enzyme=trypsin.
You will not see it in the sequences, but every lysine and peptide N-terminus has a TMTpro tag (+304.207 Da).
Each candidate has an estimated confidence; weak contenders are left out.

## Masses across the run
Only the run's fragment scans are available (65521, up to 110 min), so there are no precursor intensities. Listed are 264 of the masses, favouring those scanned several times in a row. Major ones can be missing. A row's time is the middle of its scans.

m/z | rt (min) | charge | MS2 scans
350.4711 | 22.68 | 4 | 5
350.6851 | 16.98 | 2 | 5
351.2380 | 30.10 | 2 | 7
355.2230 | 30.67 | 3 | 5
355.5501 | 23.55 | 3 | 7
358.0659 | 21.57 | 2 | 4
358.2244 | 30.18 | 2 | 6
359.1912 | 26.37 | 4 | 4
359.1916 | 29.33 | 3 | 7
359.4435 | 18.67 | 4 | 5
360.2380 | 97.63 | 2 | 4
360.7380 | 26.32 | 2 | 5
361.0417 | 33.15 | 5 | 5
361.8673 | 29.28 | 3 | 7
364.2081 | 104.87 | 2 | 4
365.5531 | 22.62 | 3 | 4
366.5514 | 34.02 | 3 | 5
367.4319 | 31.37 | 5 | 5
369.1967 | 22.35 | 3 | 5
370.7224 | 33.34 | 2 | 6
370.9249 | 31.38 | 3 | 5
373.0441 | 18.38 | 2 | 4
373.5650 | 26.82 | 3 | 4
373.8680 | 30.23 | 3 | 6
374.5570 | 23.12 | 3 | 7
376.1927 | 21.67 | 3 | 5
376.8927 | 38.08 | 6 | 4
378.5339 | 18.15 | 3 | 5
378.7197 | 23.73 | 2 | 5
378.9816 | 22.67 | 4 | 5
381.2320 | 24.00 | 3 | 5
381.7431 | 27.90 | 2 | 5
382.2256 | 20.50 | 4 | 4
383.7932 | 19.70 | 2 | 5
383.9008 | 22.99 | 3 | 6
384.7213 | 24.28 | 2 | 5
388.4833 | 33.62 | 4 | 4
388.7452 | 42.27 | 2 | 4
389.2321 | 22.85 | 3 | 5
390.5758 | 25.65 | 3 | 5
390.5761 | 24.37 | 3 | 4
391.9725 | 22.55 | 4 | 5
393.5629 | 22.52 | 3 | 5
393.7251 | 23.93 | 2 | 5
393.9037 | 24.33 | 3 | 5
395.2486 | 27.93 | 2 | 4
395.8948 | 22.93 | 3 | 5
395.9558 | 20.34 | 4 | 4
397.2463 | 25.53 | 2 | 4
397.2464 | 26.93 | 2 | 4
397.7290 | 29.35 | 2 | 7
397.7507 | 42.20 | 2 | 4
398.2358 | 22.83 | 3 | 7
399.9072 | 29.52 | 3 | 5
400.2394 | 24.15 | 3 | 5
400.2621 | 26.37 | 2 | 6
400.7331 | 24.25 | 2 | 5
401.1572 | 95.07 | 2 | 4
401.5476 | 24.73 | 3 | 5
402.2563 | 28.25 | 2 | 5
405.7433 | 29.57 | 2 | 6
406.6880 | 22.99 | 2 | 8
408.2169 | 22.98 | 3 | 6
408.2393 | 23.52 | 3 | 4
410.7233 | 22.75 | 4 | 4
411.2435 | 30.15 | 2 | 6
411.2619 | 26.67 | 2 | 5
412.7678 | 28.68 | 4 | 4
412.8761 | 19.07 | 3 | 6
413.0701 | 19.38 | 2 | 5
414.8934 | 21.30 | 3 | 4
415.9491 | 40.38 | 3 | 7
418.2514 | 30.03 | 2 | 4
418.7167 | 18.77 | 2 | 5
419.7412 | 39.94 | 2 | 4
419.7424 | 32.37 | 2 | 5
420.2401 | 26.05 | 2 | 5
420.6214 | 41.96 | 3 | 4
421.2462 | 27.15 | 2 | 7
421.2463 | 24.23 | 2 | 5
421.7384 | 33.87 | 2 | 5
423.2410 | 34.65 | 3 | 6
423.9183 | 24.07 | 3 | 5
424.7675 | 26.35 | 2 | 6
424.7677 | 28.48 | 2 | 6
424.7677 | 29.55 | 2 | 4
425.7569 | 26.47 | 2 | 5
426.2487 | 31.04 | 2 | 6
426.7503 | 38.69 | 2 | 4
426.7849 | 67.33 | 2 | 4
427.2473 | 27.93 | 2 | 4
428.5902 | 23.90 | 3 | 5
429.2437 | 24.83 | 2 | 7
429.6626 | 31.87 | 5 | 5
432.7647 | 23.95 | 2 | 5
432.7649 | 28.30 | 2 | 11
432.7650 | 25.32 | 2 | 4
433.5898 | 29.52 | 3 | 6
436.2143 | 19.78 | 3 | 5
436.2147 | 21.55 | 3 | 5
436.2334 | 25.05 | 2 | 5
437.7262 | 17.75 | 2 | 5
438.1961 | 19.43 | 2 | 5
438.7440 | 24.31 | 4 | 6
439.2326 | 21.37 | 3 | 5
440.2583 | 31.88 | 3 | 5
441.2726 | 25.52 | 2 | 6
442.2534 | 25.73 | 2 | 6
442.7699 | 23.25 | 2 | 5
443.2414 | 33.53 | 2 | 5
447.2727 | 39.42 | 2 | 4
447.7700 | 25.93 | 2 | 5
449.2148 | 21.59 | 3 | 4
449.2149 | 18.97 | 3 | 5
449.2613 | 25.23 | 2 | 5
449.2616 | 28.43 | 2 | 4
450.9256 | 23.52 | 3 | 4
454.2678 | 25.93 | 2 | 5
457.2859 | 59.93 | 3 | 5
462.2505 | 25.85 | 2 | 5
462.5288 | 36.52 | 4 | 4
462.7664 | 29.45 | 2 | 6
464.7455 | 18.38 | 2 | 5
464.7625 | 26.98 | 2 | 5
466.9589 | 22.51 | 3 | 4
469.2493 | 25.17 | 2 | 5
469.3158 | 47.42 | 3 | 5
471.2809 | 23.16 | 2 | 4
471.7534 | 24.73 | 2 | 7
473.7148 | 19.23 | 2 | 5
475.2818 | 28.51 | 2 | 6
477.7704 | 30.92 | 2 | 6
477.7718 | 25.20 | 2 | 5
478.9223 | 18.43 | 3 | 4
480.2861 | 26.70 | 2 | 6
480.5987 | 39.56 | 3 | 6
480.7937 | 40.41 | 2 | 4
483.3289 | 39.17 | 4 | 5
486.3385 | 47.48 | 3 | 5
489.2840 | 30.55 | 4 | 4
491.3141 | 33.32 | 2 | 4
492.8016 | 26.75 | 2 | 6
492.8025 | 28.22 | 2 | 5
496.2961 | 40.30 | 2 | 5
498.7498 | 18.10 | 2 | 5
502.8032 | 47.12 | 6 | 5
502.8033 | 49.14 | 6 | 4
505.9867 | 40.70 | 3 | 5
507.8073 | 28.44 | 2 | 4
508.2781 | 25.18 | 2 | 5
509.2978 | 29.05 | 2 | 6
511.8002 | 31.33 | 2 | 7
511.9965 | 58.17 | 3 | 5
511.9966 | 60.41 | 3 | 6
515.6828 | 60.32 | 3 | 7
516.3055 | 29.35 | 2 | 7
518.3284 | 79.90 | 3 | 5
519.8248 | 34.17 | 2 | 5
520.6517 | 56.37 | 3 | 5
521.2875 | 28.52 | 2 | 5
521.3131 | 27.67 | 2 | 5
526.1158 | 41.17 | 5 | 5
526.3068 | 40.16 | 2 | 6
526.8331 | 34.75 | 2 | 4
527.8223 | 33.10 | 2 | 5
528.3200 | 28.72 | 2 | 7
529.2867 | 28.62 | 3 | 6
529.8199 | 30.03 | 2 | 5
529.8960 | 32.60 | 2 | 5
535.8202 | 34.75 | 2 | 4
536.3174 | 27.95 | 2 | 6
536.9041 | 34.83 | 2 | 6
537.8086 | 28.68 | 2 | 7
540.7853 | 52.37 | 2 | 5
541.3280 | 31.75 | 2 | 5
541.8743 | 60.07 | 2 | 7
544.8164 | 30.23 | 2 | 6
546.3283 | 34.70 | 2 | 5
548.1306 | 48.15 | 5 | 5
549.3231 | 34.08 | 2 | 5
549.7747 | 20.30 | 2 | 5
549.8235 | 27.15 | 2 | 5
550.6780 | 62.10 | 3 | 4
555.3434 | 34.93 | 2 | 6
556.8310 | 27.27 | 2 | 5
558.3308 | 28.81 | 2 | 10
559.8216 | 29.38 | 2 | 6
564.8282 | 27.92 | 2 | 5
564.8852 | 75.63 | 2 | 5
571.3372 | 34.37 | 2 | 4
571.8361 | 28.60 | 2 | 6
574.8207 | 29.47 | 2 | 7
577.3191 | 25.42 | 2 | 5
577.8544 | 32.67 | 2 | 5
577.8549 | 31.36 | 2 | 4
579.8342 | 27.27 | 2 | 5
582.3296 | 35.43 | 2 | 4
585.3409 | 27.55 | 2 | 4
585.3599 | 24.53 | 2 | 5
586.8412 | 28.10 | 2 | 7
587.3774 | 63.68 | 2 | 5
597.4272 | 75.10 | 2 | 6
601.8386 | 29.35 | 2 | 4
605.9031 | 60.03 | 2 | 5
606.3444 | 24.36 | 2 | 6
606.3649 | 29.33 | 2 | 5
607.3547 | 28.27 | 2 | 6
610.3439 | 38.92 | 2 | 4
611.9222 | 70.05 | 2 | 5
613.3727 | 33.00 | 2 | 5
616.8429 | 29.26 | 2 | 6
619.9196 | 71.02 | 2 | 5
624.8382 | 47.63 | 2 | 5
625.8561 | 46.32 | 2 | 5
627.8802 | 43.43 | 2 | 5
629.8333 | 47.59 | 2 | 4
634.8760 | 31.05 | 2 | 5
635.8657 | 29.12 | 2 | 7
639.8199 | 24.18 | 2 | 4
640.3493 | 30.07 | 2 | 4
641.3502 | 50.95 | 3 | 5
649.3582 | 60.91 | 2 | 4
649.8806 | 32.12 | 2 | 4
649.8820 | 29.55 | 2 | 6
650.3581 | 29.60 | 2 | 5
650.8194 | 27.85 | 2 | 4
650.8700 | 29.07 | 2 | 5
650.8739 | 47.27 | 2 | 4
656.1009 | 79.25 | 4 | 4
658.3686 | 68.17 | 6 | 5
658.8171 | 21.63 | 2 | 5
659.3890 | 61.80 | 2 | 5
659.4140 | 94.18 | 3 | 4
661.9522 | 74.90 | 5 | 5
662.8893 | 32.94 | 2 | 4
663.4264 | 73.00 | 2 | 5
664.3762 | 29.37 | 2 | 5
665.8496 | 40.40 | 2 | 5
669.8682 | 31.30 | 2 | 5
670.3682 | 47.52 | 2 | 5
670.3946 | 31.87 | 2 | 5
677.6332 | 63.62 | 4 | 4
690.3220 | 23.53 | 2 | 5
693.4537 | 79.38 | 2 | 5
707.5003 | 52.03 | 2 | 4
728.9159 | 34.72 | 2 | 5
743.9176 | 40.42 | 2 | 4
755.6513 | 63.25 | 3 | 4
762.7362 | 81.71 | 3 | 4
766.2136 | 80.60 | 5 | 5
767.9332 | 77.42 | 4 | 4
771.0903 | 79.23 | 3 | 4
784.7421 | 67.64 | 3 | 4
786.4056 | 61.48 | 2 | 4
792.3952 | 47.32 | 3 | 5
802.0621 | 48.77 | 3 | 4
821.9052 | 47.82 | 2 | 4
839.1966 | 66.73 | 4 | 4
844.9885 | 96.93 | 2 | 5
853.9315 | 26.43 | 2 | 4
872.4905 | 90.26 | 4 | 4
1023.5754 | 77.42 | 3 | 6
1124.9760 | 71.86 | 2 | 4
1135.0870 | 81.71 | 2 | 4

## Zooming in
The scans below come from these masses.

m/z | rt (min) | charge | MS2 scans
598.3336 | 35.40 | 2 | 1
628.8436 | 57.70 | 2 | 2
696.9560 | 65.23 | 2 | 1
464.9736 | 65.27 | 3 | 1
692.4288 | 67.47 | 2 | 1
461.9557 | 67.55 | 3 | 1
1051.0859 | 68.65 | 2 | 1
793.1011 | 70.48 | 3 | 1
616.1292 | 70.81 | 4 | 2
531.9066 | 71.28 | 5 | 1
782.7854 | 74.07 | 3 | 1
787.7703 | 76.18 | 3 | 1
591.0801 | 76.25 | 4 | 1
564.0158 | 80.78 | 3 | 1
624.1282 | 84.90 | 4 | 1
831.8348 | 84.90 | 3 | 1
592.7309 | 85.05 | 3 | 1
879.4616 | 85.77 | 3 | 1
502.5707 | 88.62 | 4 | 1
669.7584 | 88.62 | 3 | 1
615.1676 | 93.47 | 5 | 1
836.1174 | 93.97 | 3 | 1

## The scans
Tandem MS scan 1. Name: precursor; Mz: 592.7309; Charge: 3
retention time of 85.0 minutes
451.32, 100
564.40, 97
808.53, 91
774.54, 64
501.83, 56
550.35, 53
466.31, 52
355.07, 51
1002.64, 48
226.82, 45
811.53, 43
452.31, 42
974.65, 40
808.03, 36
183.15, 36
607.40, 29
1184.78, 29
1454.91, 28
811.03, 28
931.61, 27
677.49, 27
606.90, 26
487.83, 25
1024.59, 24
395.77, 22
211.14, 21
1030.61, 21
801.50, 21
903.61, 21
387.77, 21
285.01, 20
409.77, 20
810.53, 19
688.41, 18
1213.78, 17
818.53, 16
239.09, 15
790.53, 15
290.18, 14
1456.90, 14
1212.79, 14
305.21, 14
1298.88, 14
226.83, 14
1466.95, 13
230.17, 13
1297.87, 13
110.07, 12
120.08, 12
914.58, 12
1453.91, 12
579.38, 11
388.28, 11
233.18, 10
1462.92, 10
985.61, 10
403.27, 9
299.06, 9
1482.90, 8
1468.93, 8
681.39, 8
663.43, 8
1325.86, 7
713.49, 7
Candidates, best first: {"RLMLLAPIIK": "near certain"}
Labelled peaks: y1+ 451.32, y2+ 564.40, y4+ 774.54, b6++ 501.83, b7++ 550.35, b5++ 466.31, b6+ 1002.64, a6+ 974.65, PI-CO internal 183.15, b8++ 13C 607.40, a8+ 1184.78, b5+ 931.61, y3+ 677.49, b8++ 606.90, PI internal 211.14, b4-NH3+ 801.50, a5+ 903.61, y4++ 387.77, b4++ 409.77, b3-NH3+ 688.41, b8+ 13C 1213.78, b4+ 818.53, a4+ 790.53, b8+ 1212.79, intact tag 305.21, a9+ 13C 1298.88, a9+ 1297.87, b5-NH3+ 914.58, b6-NH3+ 985.61, b9++ 663.43, b9+ 1325.86

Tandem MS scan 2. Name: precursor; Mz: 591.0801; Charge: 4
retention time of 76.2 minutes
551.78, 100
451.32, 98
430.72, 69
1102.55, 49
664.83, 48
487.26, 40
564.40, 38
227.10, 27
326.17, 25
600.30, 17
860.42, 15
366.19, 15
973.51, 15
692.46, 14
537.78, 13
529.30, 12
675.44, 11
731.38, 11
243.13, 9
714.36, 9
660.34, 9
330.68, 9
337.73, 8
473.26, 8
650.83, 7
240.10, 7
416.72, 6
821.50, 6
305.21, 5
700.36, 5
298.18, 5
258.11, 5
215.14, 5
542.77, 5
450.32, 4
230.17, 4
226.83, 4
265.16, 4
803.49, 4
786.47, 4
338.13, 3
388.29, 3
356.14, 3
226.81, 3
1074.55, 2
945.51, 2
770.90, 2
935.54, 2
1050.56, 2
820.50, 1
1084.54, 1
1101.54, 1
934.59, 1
Candidates, best first: {"SHMAELEPEVLEQIK": "near certain"}
Labelled peaks: b7++ 551.78, y1+ 451.32, b5++ 430.72, b7+ 1102.55, b9++ 664.83, b6++ 487.26, y2+ 564.40, EP internal 227.10, PEV internal 326.17, b8++ 600.30, b5+ 860.42, b4++ 366.19, b6+ 973.51, y3+ 692.46, b2+ 529.30, y3-NH3+ 675.44, b4+ 731.38, EL internal 243.13, b10++ 714.36, b3+ 660.34, b3++ 330.68, EQ-H2O internal 240.10, y4+ 821.50, intact tag 305.21, EQ internal 258.11, EL-CO internal 215.14, b7-H2O++ 542.77, b2++ 265.16, y4-H2O+ 803.49, EPE-H2O internal 338.13, EPE internal 356.14, a7+ 1074.55, a6+ 945.51, b11++ 770.90, b7-H2O+ 1084.54, y5+ 934.59

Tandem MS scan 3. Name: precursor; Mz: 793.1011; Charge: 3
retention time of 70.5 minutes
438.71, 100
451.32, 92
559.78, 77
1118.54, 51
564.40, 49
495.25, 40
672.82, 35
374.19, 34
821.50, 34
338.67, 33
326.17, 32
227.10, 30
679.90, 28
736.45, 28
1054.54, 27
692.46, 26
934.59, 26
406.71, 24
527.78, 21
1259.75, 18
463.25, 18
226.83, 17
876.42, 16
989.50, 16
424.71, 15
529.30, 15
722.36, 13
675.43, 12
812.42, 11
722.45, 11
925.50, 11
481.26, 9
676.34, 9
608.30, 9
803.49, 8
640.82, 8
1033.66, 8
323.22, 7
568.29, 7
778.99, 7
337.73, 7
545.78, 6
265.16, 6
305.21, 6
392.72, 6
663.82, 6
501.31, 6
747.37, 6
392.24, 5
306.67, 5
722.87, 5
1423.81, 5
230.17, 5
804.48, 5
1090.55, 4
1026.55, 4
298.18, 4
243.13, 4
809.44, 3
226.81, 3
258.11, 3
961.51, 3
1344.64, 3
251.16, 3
Relative to scan 2, the neutral mass is about 15.99 Da heavier. Shared peaks include scan 2's b2+, b2++, y1+, y2+, y3+, y4+ and y5+. Shifted by that mass, divided by the ion's charge: that scan's b3+ to 676.34, b3++ to 338.67, b4+ to 747.37, b4++ to 374.19, b5+ to 876.42.
Candidates, best first: {"SHM(+15.99)AELEPEVLEQIK": "near certain"}
Labelled peaks: b5++ 438.71, y1+ 451.32, b7++ 559.78, b7+ 1118.54, y2+ 564.40, b6++ 495.25, b9++ 672.82, b4++ 374.19, y4+ 821.50, b3++ 338.67, PEV internal 326.17, EP internal 227.10, b7-CH4SO+ 1054.54, y3+ 692.46, y5+ 934.59, y8+ 1259.75, b5+ 876.42, b6+ 989.50, b2+ 529.30, b10++ 722.36, y3-NH3+ 675.43, b5-CH4SO+ 812.42, b6-CH4SO+ 925.50, b3+ 676.34, b8++ 608.30, y4-H2O+ 803.49, y6+ 1033.66, PEVLE internal 568.29, b2++ 265.16, intact tag 305.21, b9-H2O++ 663.82, a2+ 501.31, b4+ 747.37, b1+ 392.24, y4-NH3+ 804.48, a7+ 1090.55, EL internal 243.13, EQ internal 258.11, a6+ 961.51, b9+ 1344.64

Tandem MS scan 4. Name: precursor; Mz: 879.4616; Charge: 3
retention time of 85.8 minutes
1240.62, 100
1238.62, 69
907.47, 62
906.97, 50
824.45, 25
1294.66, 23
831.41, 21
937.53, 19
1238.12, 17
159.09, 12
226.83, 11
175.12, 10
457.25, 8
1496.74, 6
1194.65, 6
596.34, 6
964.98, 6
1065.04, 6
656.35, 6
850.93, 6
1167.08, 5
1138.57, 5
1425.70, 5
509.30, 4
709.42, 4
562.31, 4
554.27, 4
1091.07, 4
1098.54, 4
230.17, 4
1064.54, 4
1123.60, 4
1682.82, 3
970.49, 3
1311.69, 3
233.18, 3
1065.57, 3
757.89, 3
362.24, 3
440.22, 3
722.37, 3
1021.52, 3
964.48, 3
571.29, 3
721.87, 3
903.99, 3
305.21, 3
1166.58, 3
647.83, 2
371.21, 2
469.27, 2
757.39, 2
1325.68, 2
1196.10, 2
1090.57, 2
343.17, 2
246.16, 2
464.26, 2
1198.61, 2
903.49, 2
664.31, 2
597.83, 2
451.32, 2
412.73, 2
Candidates, best first: {"GFSIDLWAMPVQRPYNPNAR": "near certain"}
Labelled peaks: y15++ 13C 907.47, y15++ 906.97, b5+ 824.45, y11-NH3+ 1294.66, y7+ 831.41, b6+ 937.53, Imm-W 159.09, y1+ 175.12, y4+ 457.25, y13-NH3+ 1496.74, b8+ 1194.65, b3+ 596.34, y16++ 13C 964.98, y18++ 13C 1065.04, y11++ 656.35, y12-NH3+ 1425.70, b2+ 509.30, b4+ 709.42, y5-NH3+ 554.27, b16++ 13C 1091.07, y9-NH3+ 1098.54, y18++ 1064.54, b7+ 1123.60, y14-NH3+ 1682.82, y8-NH3+ 970.49, y11+ 1311.69, y13++ 13C 757.89, b1+ 362.24, y4-NH3+ 440.22, y12++ 13C 722.37, y16++ 964.48, y5+ 571.29, y12++ 721.87, b13++ 13C 903.99, intact tag 305.21, y11-NH3++ 647.83, LWA internal 371.21, y13++ 757.39, b9+ 1325.68, b18++ 1196.10, b16++ 1090.57, y3-NH3+ 343.17, y2+ 246.16, b13++ 903.49

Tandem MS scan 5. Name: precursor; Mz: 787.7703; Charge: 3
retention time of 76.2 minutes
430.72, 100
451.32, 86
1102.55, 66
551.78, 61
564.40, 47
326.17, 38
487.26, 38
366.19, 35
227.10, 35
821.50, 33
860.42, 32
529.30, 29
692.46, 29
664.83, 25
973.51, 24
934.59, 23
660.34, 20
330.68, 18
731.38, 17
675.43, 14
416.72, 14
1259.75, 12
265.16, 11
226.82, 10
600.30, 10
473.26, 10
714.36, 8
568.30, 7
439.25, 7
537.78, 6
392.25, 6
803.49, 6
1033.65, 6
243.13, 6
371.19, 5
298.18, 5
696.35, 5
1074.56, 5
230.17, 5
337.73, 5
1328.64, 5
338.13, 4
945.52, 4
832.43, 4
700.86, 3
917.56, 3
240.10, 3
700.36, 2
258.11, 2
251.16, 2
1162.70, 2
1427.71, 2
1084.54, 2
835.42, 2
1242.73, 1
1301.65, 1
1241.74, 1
The same neutral mass as scan 2, in a different charge state and at about the same time. Shared peaks include that scan's b8++, b9++, b10++, y1+, y2+, y3+, y4+ and y5+.
Candidates, best first: {"SHMAELEPEVLEQIK": "near certain"}
Labelled peaks: b5++ 430.72, y1+ 451.32, b7+ 1102.55, b7++ 551.78, y2+ 564.40, PEV internal 326.17, b6++ 487.26, b4++ 366.19, EP internal 227.10, y4+ 821.50, b5+ 860.42, b2+ 529.30, y3+ 692.46, b9++ 664.83, b6+ 973.51, y5+ 934.59, b3+ 660.34, b3++ 330.68, b4+ 731.38, y3-NH3+ 675.43, y8+ 1259.75, b2++ 265.16, b8++ 600.30, b10++ 714.36, PEVLE internal 568.30, PEVL internal 439.25, b1+ 392.25, y4-H2O+ 803.49, y6+ 1033.65, EL internal 243.13, LEQ internal 371.19, PEVLEQ internal 696.35, a7+ 1074.56, b9+ 1328.64, a6+ 945.52, a5+ 832.43, y5-NH3+ 917.56, EQ-H2O internal 240.10, EQ internal 258.11, y7+ 1162.70, b10+ 1427.71, b7-H2O+ 1084.54, b12++ 835.42, y8-NH3+ 1242.73, y8-H2O+ 1241.74

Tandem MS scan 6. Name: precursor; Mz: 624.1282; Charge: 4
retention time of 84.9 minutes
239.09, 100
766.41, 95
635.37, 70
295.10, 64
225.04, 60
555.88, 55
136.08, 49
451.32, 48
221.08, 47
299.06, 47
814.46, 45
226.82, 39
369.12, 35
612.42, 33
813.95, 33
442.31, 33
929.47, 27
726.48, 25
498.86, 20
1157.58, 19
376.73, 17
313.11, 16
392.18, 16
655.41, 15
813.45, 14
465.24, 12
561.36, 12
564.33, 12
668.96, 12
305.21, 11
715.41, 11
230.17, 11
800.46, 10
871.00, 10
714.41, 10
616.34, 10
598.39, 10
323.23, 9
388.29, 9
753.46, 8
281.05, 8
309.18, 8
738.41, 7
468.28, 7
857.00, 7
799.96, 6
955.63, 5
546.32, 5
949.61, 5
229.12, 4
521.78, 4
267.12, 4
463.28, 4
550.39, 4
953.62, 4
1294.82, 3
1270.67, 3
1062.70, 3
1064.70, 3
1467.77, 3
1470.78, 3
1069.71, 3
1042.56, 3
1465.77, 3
Candidates, best first: {"GTTAMYLDLINIKK": "near certain"}
Labelled peaks: b5+ 766.41, b4+ 635.37, y4++ 555.88, Imm-Y 136.08, y1+ 451.32, y5++ 612.42, y2++ 442.31, b6+ 929.47, y7++ 726.48, y3++ 498.86, b8+ 1157.58, YLD internal 392.18, b3+ 564.33, y6++ 668.96, intact tag 305.21, a5+ 738.41, b3-H2O+ 546.32, b2+ 463.28, b9+ 1270.67, b7+ 1042.56

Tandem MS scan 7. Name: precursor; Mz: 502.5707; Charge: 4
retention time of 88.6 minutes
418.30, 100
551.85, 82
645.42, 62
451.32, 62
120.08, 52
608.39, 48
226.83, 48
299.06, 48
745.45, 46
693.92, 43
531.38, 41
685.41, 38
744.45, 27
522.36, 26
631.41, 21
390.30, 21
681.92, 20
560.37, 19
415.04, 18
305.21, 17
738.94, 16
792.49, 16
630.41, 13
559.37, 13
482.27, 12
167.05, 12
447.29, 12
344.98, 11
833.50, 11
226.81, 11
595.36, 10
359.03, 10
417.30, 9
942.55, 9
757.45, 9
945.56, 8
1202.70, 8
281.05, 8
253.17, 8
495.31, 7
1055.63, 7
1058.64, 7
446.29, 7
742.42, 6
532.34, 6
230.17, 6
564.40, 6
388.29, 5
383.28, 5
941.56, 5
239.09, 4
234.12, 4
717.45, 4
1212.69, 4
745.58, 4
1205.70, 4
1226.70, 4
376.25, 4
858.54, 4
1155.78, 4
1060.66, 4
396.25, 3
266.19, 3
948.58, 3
Candidates, best first: {"LINFLLRPDVAK": "near certain"}
Labelled peaks: b1+ 418.30, y7++ 551.85, b3+ 645.42, y1+ 451.32, Imm-F 120.08, y8++ 608.39, b9++ 693.92, b2+ 531.38, b9-NH3++ 685.41, y2+ 522.36, a1+ 390.30, y9++ 681.92, intact tag 305.21, y10++ 738.94, b4+ 792.49, LRPD internal 482.27, y5+ 833.50, y2-NH3++ 253.17, y6++ 495.31, LLR internal 383.28

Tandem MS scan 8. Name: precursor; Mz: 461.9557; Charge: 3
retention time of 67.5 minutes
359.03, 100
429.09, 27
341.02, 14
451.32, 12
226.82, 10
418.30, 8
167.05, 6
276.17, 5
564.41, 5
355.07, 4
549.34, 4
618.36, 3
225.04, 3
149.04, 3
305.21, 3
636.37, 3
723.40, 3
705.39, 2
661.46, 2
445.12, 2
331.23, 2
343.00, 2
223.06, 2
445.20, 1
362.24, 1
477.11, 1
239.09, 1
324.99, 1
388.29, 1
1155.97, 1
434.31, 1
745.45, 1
Candidates, best first: {"LMSSPLK": "very likely", "LMSSPIK": "long shot"}
The I/L forms fit the peaks equally well.
Labelled peaks (best match): y1+ 451.32, b1+ 418.30, y2+ 564.41, b2+ 549.34, b3-H2O+ 618.36, intact tag 305.21, b3+ 636.37, b4+ 723.40, b4-H2O+ 705.39, y3+ 661.46, y3++ 331.23

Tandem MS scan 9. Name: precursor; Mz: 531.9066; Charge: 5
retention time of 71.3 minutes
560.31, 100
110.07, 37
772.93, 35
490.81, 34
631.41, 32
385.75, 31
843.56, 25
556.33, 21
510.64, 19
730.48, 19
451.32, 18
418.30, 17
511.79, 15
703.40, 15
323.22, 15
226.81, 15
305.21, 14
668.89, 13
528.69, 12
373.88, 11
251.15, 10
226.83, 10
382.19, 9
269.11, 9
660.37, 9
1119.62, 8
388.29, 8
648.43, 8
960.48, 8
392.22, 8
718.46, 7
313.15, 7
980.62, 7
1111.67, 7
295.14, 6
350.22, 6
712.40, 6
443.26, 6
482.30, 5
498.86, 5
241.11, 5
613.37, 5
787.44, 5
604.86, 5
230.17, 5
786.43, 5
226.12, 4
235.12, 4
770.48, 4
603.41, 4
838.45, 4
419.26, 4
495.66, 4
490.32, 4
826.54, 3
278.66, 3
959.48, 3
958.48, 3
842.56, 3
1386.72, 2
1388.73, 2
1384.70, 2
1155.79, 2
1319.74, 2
Candidates, best first: {"LNVVLHMPQSIPHDYRK": "near certain"}
Labelled peaks: y6++ 560.31, Imm-H 110.07, y10++ 772.93, b6++ 490.81, b3+ 631.41, y3++ 385.75, b5+ 843.56, b7++ 556.33, b4+ 730.48, y1+ 451.32, b1+ 418.30, y5++ 511.79, b10-H2O++ 703.40, intact tag 305.21, b9++ 668.89, y6+++ 373.88, LH internal 251.15, LHM internal 382.19, HM internal 269.11, y8++ 660.37, y6+ 1119.62, PQS internal 313.15, b6+ 980.62, b7+ 1111.67, PQS-H2O internal 295.14, VLH internal 350.22, b10++ 712.40, y4++ 443.26, b6-NH3++ 482.30, HM-CO internal 241.11, b8++ 604.86, PQ internal 226.12, PH internal 235.12, y3+ 770.48, a3+ 603.41, y11++ 838.45, b5-NH3+ 826.54, y8+ 1319.74

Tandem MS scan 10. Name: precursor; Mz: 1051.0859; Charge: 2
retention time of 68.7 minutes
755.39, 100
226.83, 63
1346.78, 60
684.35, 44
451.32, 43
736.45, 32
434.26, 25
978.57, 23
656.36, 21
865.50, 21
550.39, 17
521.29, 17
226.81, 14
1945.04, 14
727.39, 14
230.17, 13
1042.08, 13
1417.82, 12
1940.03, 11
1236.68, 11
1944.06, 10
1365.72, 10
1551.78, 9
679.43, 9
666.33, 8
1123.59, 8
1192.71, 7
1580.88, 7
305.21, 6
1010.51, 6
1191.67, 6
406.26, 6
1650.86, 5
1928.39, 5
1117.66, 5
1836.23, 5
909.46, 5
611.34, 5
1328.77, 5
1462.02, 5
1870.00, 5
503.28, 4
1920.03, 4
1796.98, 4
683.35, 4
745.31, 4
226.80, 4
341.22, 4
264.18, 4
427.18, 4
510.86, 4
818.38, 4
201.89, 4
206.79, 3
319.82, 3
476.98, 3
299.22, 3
Candidates, best first: {"ESYAPGTIIEGEVK": "near certain"}
Labelled peaks: b4+ 755.39, y10+ 1346.78, b3+ 684.35, y1+ 451.32, y4+ 736.45, b1+ 434.26, y6+ 978.57, a3+ 656.36, y5+ 865.50, y2+ 550.39, b2+ 521.29, a4+ 727.39, parent-H2O++ 1042.08, y11+ 1417.82, b9+ 1236.68, b10+ 1365.72, b12+ 1551.78, y3+ 679.43, b3-H2O+ 666.33, b8+ 1123.59, y8+ 1192.71, y12+ 1580.88, intact tag 305.21, b7+ 1010.51, a1+ 406.26, b13+ 1650.86, b6+ 909.46, PGTIIE internal 611.34, y10-H2O+ 1328.77, b2-H2O+ 503.28

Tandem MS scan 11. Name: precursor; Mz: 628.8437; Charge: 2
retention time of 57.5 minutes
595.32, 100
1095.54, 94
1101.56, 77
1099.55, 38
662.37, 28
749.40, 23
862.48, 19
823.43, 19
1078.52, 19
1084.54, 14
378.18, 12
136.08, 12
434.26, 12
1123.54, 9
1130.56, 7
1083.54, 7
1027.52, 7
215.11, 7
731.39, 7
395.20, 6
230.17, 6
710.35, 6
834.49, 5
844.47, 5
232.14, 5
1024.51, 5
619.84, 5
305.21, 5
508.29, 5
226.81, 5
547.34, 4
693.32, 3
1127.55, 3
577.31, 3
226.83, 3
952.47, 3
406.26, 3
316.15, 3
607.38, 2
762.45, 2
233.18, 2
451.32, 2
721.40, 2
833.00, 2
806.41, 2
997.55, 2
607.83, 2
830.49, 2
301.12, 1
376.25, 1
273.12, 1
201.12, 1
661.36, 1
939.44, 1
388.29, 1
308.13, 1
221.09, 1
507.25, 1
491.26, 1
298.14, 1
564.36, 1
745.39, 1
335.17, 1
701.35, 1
Candidates, best first: {"ELDSLYGR": "near certain"}
Labelled peaks: y5+ 595.32, b3+ 662.37, b4+ 749.40, b5+ 862.48, y7+ 823.43, y3-NH3+ 378.18, Imm-Y 136.08, b1+ 434.26, y2-NH3+ 215.11, b4-H2O+ 731.39, y3+ 395.20, y6+ 710.35, a5+ 834.49, b5-H2O+ 844.47, y2+ 232.14, parent-H2O++ 619.84, intact tag 305.21, y4+ 508.29, b2+ 547.34, y6-NH3+ 693.32, y5-H2O+ 577.31, a1+ 406.26, LDS internal 316.15, a4+ 721.40, y7-NH3+ 806.41, SL internal 201.12, YG internal 221.09, y4-NH3+ 491.26, LDS-H2O internal 298.14

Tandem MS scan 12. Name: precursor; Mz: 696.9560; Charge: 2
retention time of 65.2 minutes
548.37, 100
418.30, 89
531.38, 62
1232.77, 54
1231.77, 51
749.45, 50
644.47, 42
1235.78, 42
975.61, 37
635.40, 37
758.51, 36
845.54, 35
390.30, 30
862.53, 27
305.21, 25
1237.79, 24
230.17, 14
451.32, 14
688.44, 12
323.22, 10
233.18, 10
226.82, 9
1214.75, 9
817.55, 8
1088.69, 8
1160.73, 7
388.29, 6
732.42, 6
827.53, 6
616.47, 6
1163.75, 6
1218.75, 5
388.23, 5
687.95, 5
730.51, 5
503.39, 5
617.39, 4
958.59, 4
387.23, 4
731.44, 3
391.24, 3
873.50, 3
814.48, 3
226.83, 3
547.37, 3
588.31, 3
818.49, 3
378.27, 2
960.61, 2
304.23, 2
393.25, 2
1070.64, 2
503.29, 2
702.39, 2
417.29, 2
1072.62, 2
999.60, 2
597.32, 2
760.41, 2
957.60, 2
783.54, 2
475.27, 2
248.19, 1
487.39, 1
Candidates, best first: {"ILINSPK": "near certain"}
Labelled peaks: y2+ 548.37, b1+ 418.30, b2+ 531.38, y4+ 749.45, b3+ 644.47, y6+ 975.61, y3+ 635.40, b4+ 758.51, b5+ 845.54, a1+ 390.30, y5+ 862.53, intact tag 305.21, y1+ 451.32, parent-NH3++ 688.44, a5+ 817.55, y4-NH3+ 732.42, b5-H2O+ 827.53, a3+ 616.47, parent-H2O++ 687.95, a4+ 730.51, a2+ 503.39, y3-H2O+ 617.39, y6-NH3+ 958.59, y4-H2O+ 731.44, y6-H2O+ 957.60

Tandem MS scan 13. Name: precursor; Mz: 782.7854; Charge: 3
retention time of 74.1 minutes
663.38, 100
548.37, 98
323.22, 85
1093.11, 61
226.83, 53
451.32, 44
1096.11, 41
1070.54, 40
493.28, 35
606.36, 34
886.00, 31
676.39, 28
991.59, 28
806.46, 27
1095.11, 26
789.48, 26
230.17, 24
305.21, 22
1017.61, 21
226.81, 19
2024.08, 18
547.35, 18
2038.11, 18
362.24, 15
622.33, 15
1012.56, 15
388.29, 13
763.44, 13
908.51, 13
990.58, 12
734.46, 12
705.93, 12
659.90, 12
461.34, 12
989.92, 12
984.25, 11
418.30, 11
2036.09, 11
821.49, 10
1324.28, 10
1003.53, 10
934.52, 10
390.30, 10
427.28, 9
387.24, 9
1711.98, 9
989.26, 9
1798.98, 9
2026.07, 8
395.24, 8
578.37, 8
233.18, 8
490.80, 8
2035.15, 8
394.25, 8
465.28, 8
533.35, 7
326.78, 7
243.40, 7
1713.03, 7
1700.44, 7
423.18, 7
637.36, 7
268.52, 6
Candidates, best first: unassigned

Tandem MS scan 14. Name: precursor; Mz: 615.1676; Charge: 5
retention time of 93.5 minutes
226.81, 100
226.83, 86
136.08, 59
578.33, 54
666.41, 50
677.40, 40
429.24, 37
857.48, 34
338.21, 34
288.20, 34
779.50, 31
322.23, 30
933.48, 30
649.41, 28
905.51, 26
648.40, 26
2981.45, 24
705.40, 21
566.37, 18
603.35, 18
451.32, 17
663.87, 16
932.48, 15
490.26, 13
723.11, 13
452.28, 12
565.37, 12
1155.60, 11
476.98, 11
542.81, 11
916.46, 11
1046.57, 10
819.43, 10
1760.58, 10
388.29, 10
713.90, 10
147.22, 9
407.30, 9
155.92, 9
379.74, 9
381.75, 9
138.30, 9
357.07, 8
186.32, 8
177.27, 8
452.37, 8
Candidates, best first: {"AMAVLDPIKVVIENLPDGHK": "very likely"}
Labelled peaks: b3+ 578.33, b4+ 677.40, y5++ 429.24, y5+ 857.48, b6+ 905.51, y1+ 451.32, y9++ 663.87, y14+++ 723.11, y7++ 542.81

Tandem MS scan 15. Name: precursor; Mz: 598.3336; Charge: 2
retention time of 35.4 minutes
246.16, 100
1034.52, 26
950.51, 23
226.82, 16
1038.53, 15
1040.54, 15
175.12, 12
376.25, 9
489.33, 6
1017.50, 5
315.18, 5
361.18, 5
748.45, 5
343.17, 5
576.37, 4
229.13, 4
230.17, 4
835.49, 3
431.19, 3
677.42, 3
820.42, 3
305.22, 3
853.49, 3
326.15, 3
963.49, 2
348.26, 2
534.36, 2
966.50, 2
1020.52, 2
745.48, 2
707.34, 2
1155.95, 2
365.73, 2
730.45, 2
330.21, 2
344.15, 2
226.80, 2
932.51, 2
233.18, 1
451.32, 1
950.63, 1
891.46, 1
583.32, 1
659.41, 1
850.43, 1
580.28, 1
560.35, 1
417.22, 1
Candidates, best first: {"ALSTASN(+0.98)AR": "near certain"}
Labelled peaks: y2+ 246.16, b7+ 950.51, y1+ 175.12, b1+ 376.25, b2+ 489.33, y3+ 361.18, b5+ 748.45, y3-H2O+ 343.17, b3+ 576.37, y2-NH3+ 229.13, b6+ 835.49, y4-NH3+ 431.19, b4+ 677.42, y8+ 820.42, intact tag 305.22, a1+ 348.26, y7+ 707.34, b5-H2O+ 730.45, y3-NH3+ 344.15, b7-H2O+ 932.51, b4-H2O+ 659.41

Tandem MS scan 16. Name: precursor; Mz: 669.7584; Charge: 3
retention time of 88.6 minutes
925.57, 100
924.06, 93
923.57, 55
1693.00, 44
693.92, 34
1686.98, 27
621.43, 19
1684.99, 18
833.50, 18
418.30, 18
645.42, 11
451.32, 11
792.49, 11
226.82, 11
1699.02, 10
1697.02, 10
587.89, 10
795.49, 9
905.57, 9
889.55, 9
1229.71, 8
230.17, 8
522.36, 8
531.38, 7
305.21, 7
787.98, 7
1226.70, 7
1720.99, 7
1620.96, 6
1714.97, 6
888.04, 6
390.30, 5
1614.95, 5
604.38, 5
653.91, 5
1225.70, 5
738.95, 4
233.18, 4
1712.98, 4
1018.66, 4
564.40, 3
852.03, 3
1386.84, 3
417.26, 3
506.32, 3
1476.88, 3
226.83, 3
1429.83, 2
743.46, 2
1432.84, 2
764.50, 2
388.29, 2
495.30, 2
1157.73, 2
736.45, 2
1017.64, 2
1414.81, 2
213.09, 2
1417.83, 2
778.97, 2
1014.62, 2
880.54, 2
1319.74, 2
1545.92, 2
Same neutral mass as scan 7, in a different charge state and at about the same time. The peaks in common include that scan's b3+, b4+, b9++, y1+, y2+, y5+, y6++ and y10++.
Candidates, best first: {"LINFLLRPDVAK": "near certain"}
Labelled peaks: b9++ 693.92, y3+ 621.43, y5+ 833.50, b1+ 418.30, b3+ 645.42, y1+ 451.32, b4+ 792.49, b7++ 587.89, y11++ 795.49, b5+ 905.57, y2+ 522.36, b2+ 531.38, intact tag 305.21, a1+ 390.30, y10++ 738.95, b6+ 1018.66, b9+ 1386.84, y5++ 417.26, y10+ 1476.88, b10++ 743.46, a4+ 764.50, y6++ 495.30, b7-NH3+ 1157.73, y4+ 736.45, b11++ 778.97

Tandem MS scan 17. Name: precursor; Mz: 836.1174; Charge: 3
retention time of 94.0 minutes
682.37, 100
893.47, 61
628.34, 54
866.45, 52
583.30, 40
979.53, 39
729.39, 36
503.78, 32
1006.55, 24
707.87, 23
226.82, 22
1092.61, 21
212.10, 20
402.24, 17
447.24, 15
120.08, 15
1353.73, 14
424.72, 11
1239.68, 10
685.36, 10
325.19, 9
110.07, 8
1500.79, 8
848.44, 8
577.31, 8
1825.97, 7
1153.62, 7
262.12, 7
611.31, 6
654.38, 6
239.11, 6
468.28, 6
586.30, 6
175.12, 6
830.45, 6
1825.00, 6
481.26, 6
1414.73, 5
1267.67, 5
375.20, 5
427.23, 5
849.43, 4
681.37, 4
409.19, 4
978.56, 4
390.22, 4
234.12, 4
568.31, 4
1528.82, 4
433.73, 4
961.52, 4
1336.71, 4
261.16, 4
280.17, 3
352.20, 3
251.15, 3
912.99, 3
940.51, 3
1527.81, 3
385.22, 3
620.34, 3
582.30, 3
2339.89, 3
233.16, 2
Candidates, best first: {"YDVPNLFNFLLHTPEGGLR": "near certain"}
Labelled peaks: b3+ 682.37, b5+ 893.47, y6+ 628.34, y8+ 866.45, b2+ 583.30, y9+ 979.53, y7+ 729.39, b6+ 1006.55, y10+ 1092.61, PN internal 212.10, y4+ 402.24, Imm-F 120.08, y12+ 1353.73, y8-H2O++ 424.72, y11+ 1239.68, PNL internal 325.19, Imm-H 110.07, y13+ 1500.79, y8-H2O+ 848.44, b7+ 1153.62, FN internal 262.12, y6-NH3+ 611.31, a3+ 654.38, HT internal 239.11, b1+ 468.28, PNLFN internal 586.30, y1+ 175.12, parent-NH3+++ 830.45, y9-H2O++ 481.26, b9+ 1414.73, b8+ 1267.67, NLF internal 375.20, FNF internal 409.19, a6+ 978.56, FN-CO internal 234.12, b10+ 13C 1528.82, y8++ 433.73, y9-H2O+ 961.52, y12-NH3+ 1336.71, LF internal 261.16, LHT internal 352.20, LH internal 251.15, y16++ 912.99, b10+ 1527.81, y4-NH3+ 385.22, y11++ 620.34, LF-CO internal 233.16

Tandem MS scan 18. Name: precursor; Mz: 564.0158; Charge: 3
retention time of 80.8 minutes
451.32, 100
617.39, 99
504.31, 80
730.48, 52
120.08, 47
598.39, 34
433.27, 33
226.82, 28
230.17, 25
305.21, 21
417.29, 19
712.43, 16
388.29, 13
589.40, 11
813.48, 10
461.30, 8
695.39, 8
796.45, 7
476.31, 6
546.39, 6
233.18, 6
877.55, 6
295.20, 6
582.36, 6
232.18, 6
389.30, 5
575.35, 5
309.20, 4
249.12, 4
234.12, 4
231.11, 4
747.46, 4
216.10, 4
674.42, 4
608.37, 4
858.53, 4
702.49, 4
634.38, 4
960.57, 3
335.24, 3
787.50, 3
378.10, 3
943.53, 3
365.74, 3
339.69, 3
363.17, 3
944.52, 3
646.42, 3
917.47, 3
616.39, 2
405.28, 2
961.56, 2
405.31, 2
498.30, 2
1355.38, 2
Candidates, best first: {"AAQVLAHLMK": "very likely"}
Labelled peaks: y1+ 451.32, intact tag 305.21, y2+ 582.36, b3+ 575.35, b4+ 674.42, b6+ 858.53, b5+ 787.50, a4+ 646.42, b7++ 498.30
Looks chimeric with: QAIIFTNFK (3+, m/z 564.01): b2+ 504.31, y2+ 598.39, b3+ 617.39, y3+ 712.43, b4+ 730.48, y4+ 813.48, b5+ 877.55

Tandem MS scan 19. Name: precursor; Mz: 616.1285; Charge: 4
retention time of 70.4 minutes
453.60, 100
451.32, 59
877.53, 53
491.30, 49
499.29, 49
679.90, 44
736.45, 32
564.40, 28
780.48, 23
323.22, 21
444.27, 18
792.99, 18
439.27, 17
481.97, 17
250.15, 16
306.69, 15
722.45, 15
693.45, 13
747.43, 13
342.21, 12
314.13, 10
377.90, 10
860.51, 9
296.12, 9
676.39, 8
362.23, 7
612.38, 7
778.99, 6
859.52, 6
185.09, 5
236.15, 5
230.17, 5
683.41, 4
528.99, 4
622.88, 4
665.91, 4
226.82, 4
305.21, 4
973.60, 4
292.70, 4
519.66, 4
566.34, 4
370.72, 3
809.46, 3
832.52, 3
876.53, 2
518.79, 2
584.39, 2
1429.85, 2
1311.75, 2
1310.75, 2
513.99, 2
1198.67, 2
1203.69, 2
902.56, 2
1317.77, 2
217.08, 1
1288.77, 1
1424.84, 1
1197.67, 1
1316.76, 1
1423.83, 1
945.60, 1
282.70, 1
Candidates, best first: unassigned

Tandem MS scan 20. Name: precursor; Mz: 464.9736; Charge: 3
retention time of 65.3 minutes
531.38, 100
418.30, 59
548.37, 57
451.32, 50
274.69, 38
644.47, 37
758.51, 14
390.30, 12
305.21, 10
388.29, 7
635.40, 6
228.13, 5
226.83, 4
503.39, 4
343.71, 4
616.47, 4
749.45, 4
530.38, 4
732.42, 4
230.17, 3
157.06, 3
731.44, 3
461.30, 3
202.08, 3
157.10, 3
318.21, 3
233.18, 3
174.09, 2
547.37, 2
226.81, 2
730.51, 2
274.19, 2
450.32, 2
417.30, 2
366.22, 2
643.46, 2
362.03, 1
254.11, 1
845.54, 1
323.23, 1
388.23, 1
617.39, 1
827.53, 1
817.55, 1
Same neutral mass as scan 12, at another charge and at about the same time. The peaks in common include scan 12's b2+, b3+, b4+, b5+, y1+, y2+, y3+ and y4+.
Candidates, best first: {"ILINSPK": "near certain"}
Labelled peaks: b2+ 531.38, b1+ 418.30, y2+ 548.37, y1+ 451.32, y2++ 274.69, b3+ 644.47, b4+ 758.51, a1+ 390.30, intact tag 305.21, y3+ 635.40, IN internal 228.13, a2+ 503.39, a3+ 616.47, y4+ 749.45, y4-NH3+ 732.42, y4-H2O+ 731.44, NS internal 202.08, y3++ 318.21, NS-CO internal 174.09, a4+ 730.51, y4-H2O++ 366.22, b5+ 845.54, y3-H2O+ 617.39, b5-H2O+ 827.53, a5+ 817.55

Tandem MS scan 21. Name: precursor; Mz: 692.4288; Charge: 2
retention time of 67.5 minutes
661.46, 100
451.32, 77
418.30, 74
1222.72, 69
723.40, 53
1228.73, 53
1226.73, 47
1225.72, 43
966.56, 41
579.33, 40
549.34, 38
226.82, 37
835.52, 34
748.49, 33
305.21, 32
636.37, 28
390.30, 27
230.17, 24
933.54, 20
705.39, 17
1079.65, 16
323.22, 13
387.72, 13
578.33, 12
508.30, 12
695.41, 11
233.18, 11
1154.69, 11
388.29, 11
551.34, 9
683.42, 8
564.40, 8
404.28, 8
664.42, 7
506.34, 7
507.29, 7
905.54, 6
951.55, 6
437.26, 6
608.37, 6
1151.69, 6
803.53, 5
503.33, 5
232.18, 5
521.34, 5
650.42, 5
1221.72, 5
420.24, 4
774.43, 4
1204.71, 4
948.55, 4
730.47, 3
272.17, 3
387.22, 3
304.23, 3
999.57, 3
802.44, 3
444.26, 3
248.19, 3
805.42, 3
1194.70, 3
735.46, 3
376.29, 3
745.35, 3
The same neutral mass as scan 8, in a different charge state and at about the same time. Shared peaks include that scan's b1+, b2+, b3+, b4+, y1+, y2+ and y3+.
Candidates, best first: {"LMSSPLK": "very likely", "LMSSPIK": "long shot"}
The I/L forms fit the peaks equally well.
Labelled peaks (best match): y3+ 661.46, y1+ 451.32, b1+ 418.30, b4+ 723.40, y6+ 966.56, b2+ 549.34, y5+ 835.52, y4+ 748.49, intact tag 305.21, b3+ 636.37, a1+ 390.30, b6+ 933.54, b4-H2O+ 705.39, a4+ 695.41, parent-H2O++ 683.42, y2+ 564.40, a6+ 905.54, a3+ 608.37, a2+ 521.34, y6-H2O+ 948.55, y4-H2O+ 730.47, b5-H2O+ 802.44

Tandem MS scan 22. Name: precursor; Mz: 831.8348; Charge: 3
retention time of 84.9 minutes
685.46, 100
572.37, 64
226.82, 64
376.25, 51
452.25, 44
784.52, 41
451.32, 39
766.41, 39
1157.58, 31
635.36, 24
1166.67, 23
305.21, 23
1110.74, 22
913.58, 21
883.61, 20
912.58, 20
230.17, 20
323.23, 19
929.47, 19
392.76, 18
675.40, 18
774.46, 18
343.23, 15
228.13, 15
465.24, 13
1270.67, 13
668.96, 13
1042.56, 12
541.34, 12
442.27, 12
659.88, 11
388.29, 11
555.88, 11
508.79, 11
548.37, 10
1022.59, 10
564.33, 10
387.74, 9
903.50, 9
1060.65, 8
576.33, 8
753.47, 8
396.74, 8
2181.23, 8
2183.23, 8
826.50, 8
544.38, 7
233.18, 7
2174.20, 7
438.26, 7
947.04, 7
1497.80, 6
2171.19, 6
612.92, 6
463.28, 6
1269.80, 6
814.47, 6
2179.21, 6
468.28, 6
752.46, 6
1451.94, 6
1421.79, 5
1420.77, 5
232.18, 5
Same neutral mass as scan 6, at another charge and at about the same time. The peaks in common include that scan's b5+, b6+, b7+, b8+, b9+, y1+, y4++ and y6++.
Candidates, best first: {"GTTAMYLDLINIKK": "near certain"}
Labelled peaks: y1+ 451.32, b5+ 766.41, b8+ 1157.58, b4+ 635.36, intact tag 305.21, y4+ 1110.74, y2+ 883.61, b6+ 929.47, b9+ 1270.67, y6++ 668.96, b7+ 1042.56, y4++ 555.88, b3+ 564.33, b11+ 1497.80, b2+ 463.28, y7+ 1451.94

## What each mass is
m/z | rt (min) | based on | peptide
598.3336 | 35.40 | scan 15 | ALSTASN(+0.98)AR
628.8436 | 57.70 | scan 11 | ELDSLYGR
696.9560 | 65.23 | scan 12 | ILINSPK
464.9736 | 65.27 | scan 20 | ILINSPK
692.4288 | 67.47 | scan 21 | LMSSPLK
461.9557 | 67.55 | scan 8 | LMSSPLK
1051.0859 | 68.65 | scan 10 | ESYAPGTIIEGEVK
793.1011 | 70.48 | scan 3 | SHM(+15.99)AELEPEVLEQIK
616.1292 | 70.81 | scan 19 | not assigned
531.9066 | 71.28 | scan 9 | LNVVLHMPQSIPHDYRK
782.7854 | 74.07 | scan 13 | not assigned
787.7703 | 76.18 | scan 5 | SHMAELEPEVLEQIK
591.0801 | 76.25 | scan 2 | SHMAELEPEVLEQIK
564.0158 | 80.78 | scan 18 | AAQVLAHLMK
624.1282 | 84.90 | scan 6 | GTTAMYLDLINIKK
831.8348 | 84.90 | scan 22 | GTTAMYLDLINIKK
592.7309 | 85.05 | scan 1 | RLMLLAPIIK
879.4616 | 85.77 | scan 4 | GFSIDLWAMPVQRPYNPNAR
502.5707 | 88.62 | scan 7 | LINFLLRPDVAK
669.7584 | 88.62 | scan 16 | LINFLLRPDVAK
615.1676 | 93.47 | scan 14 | AMAVLDPIKVVIENLPDGHK
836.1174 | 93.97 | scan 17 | YDVPNLFNFLLHTPEGGLR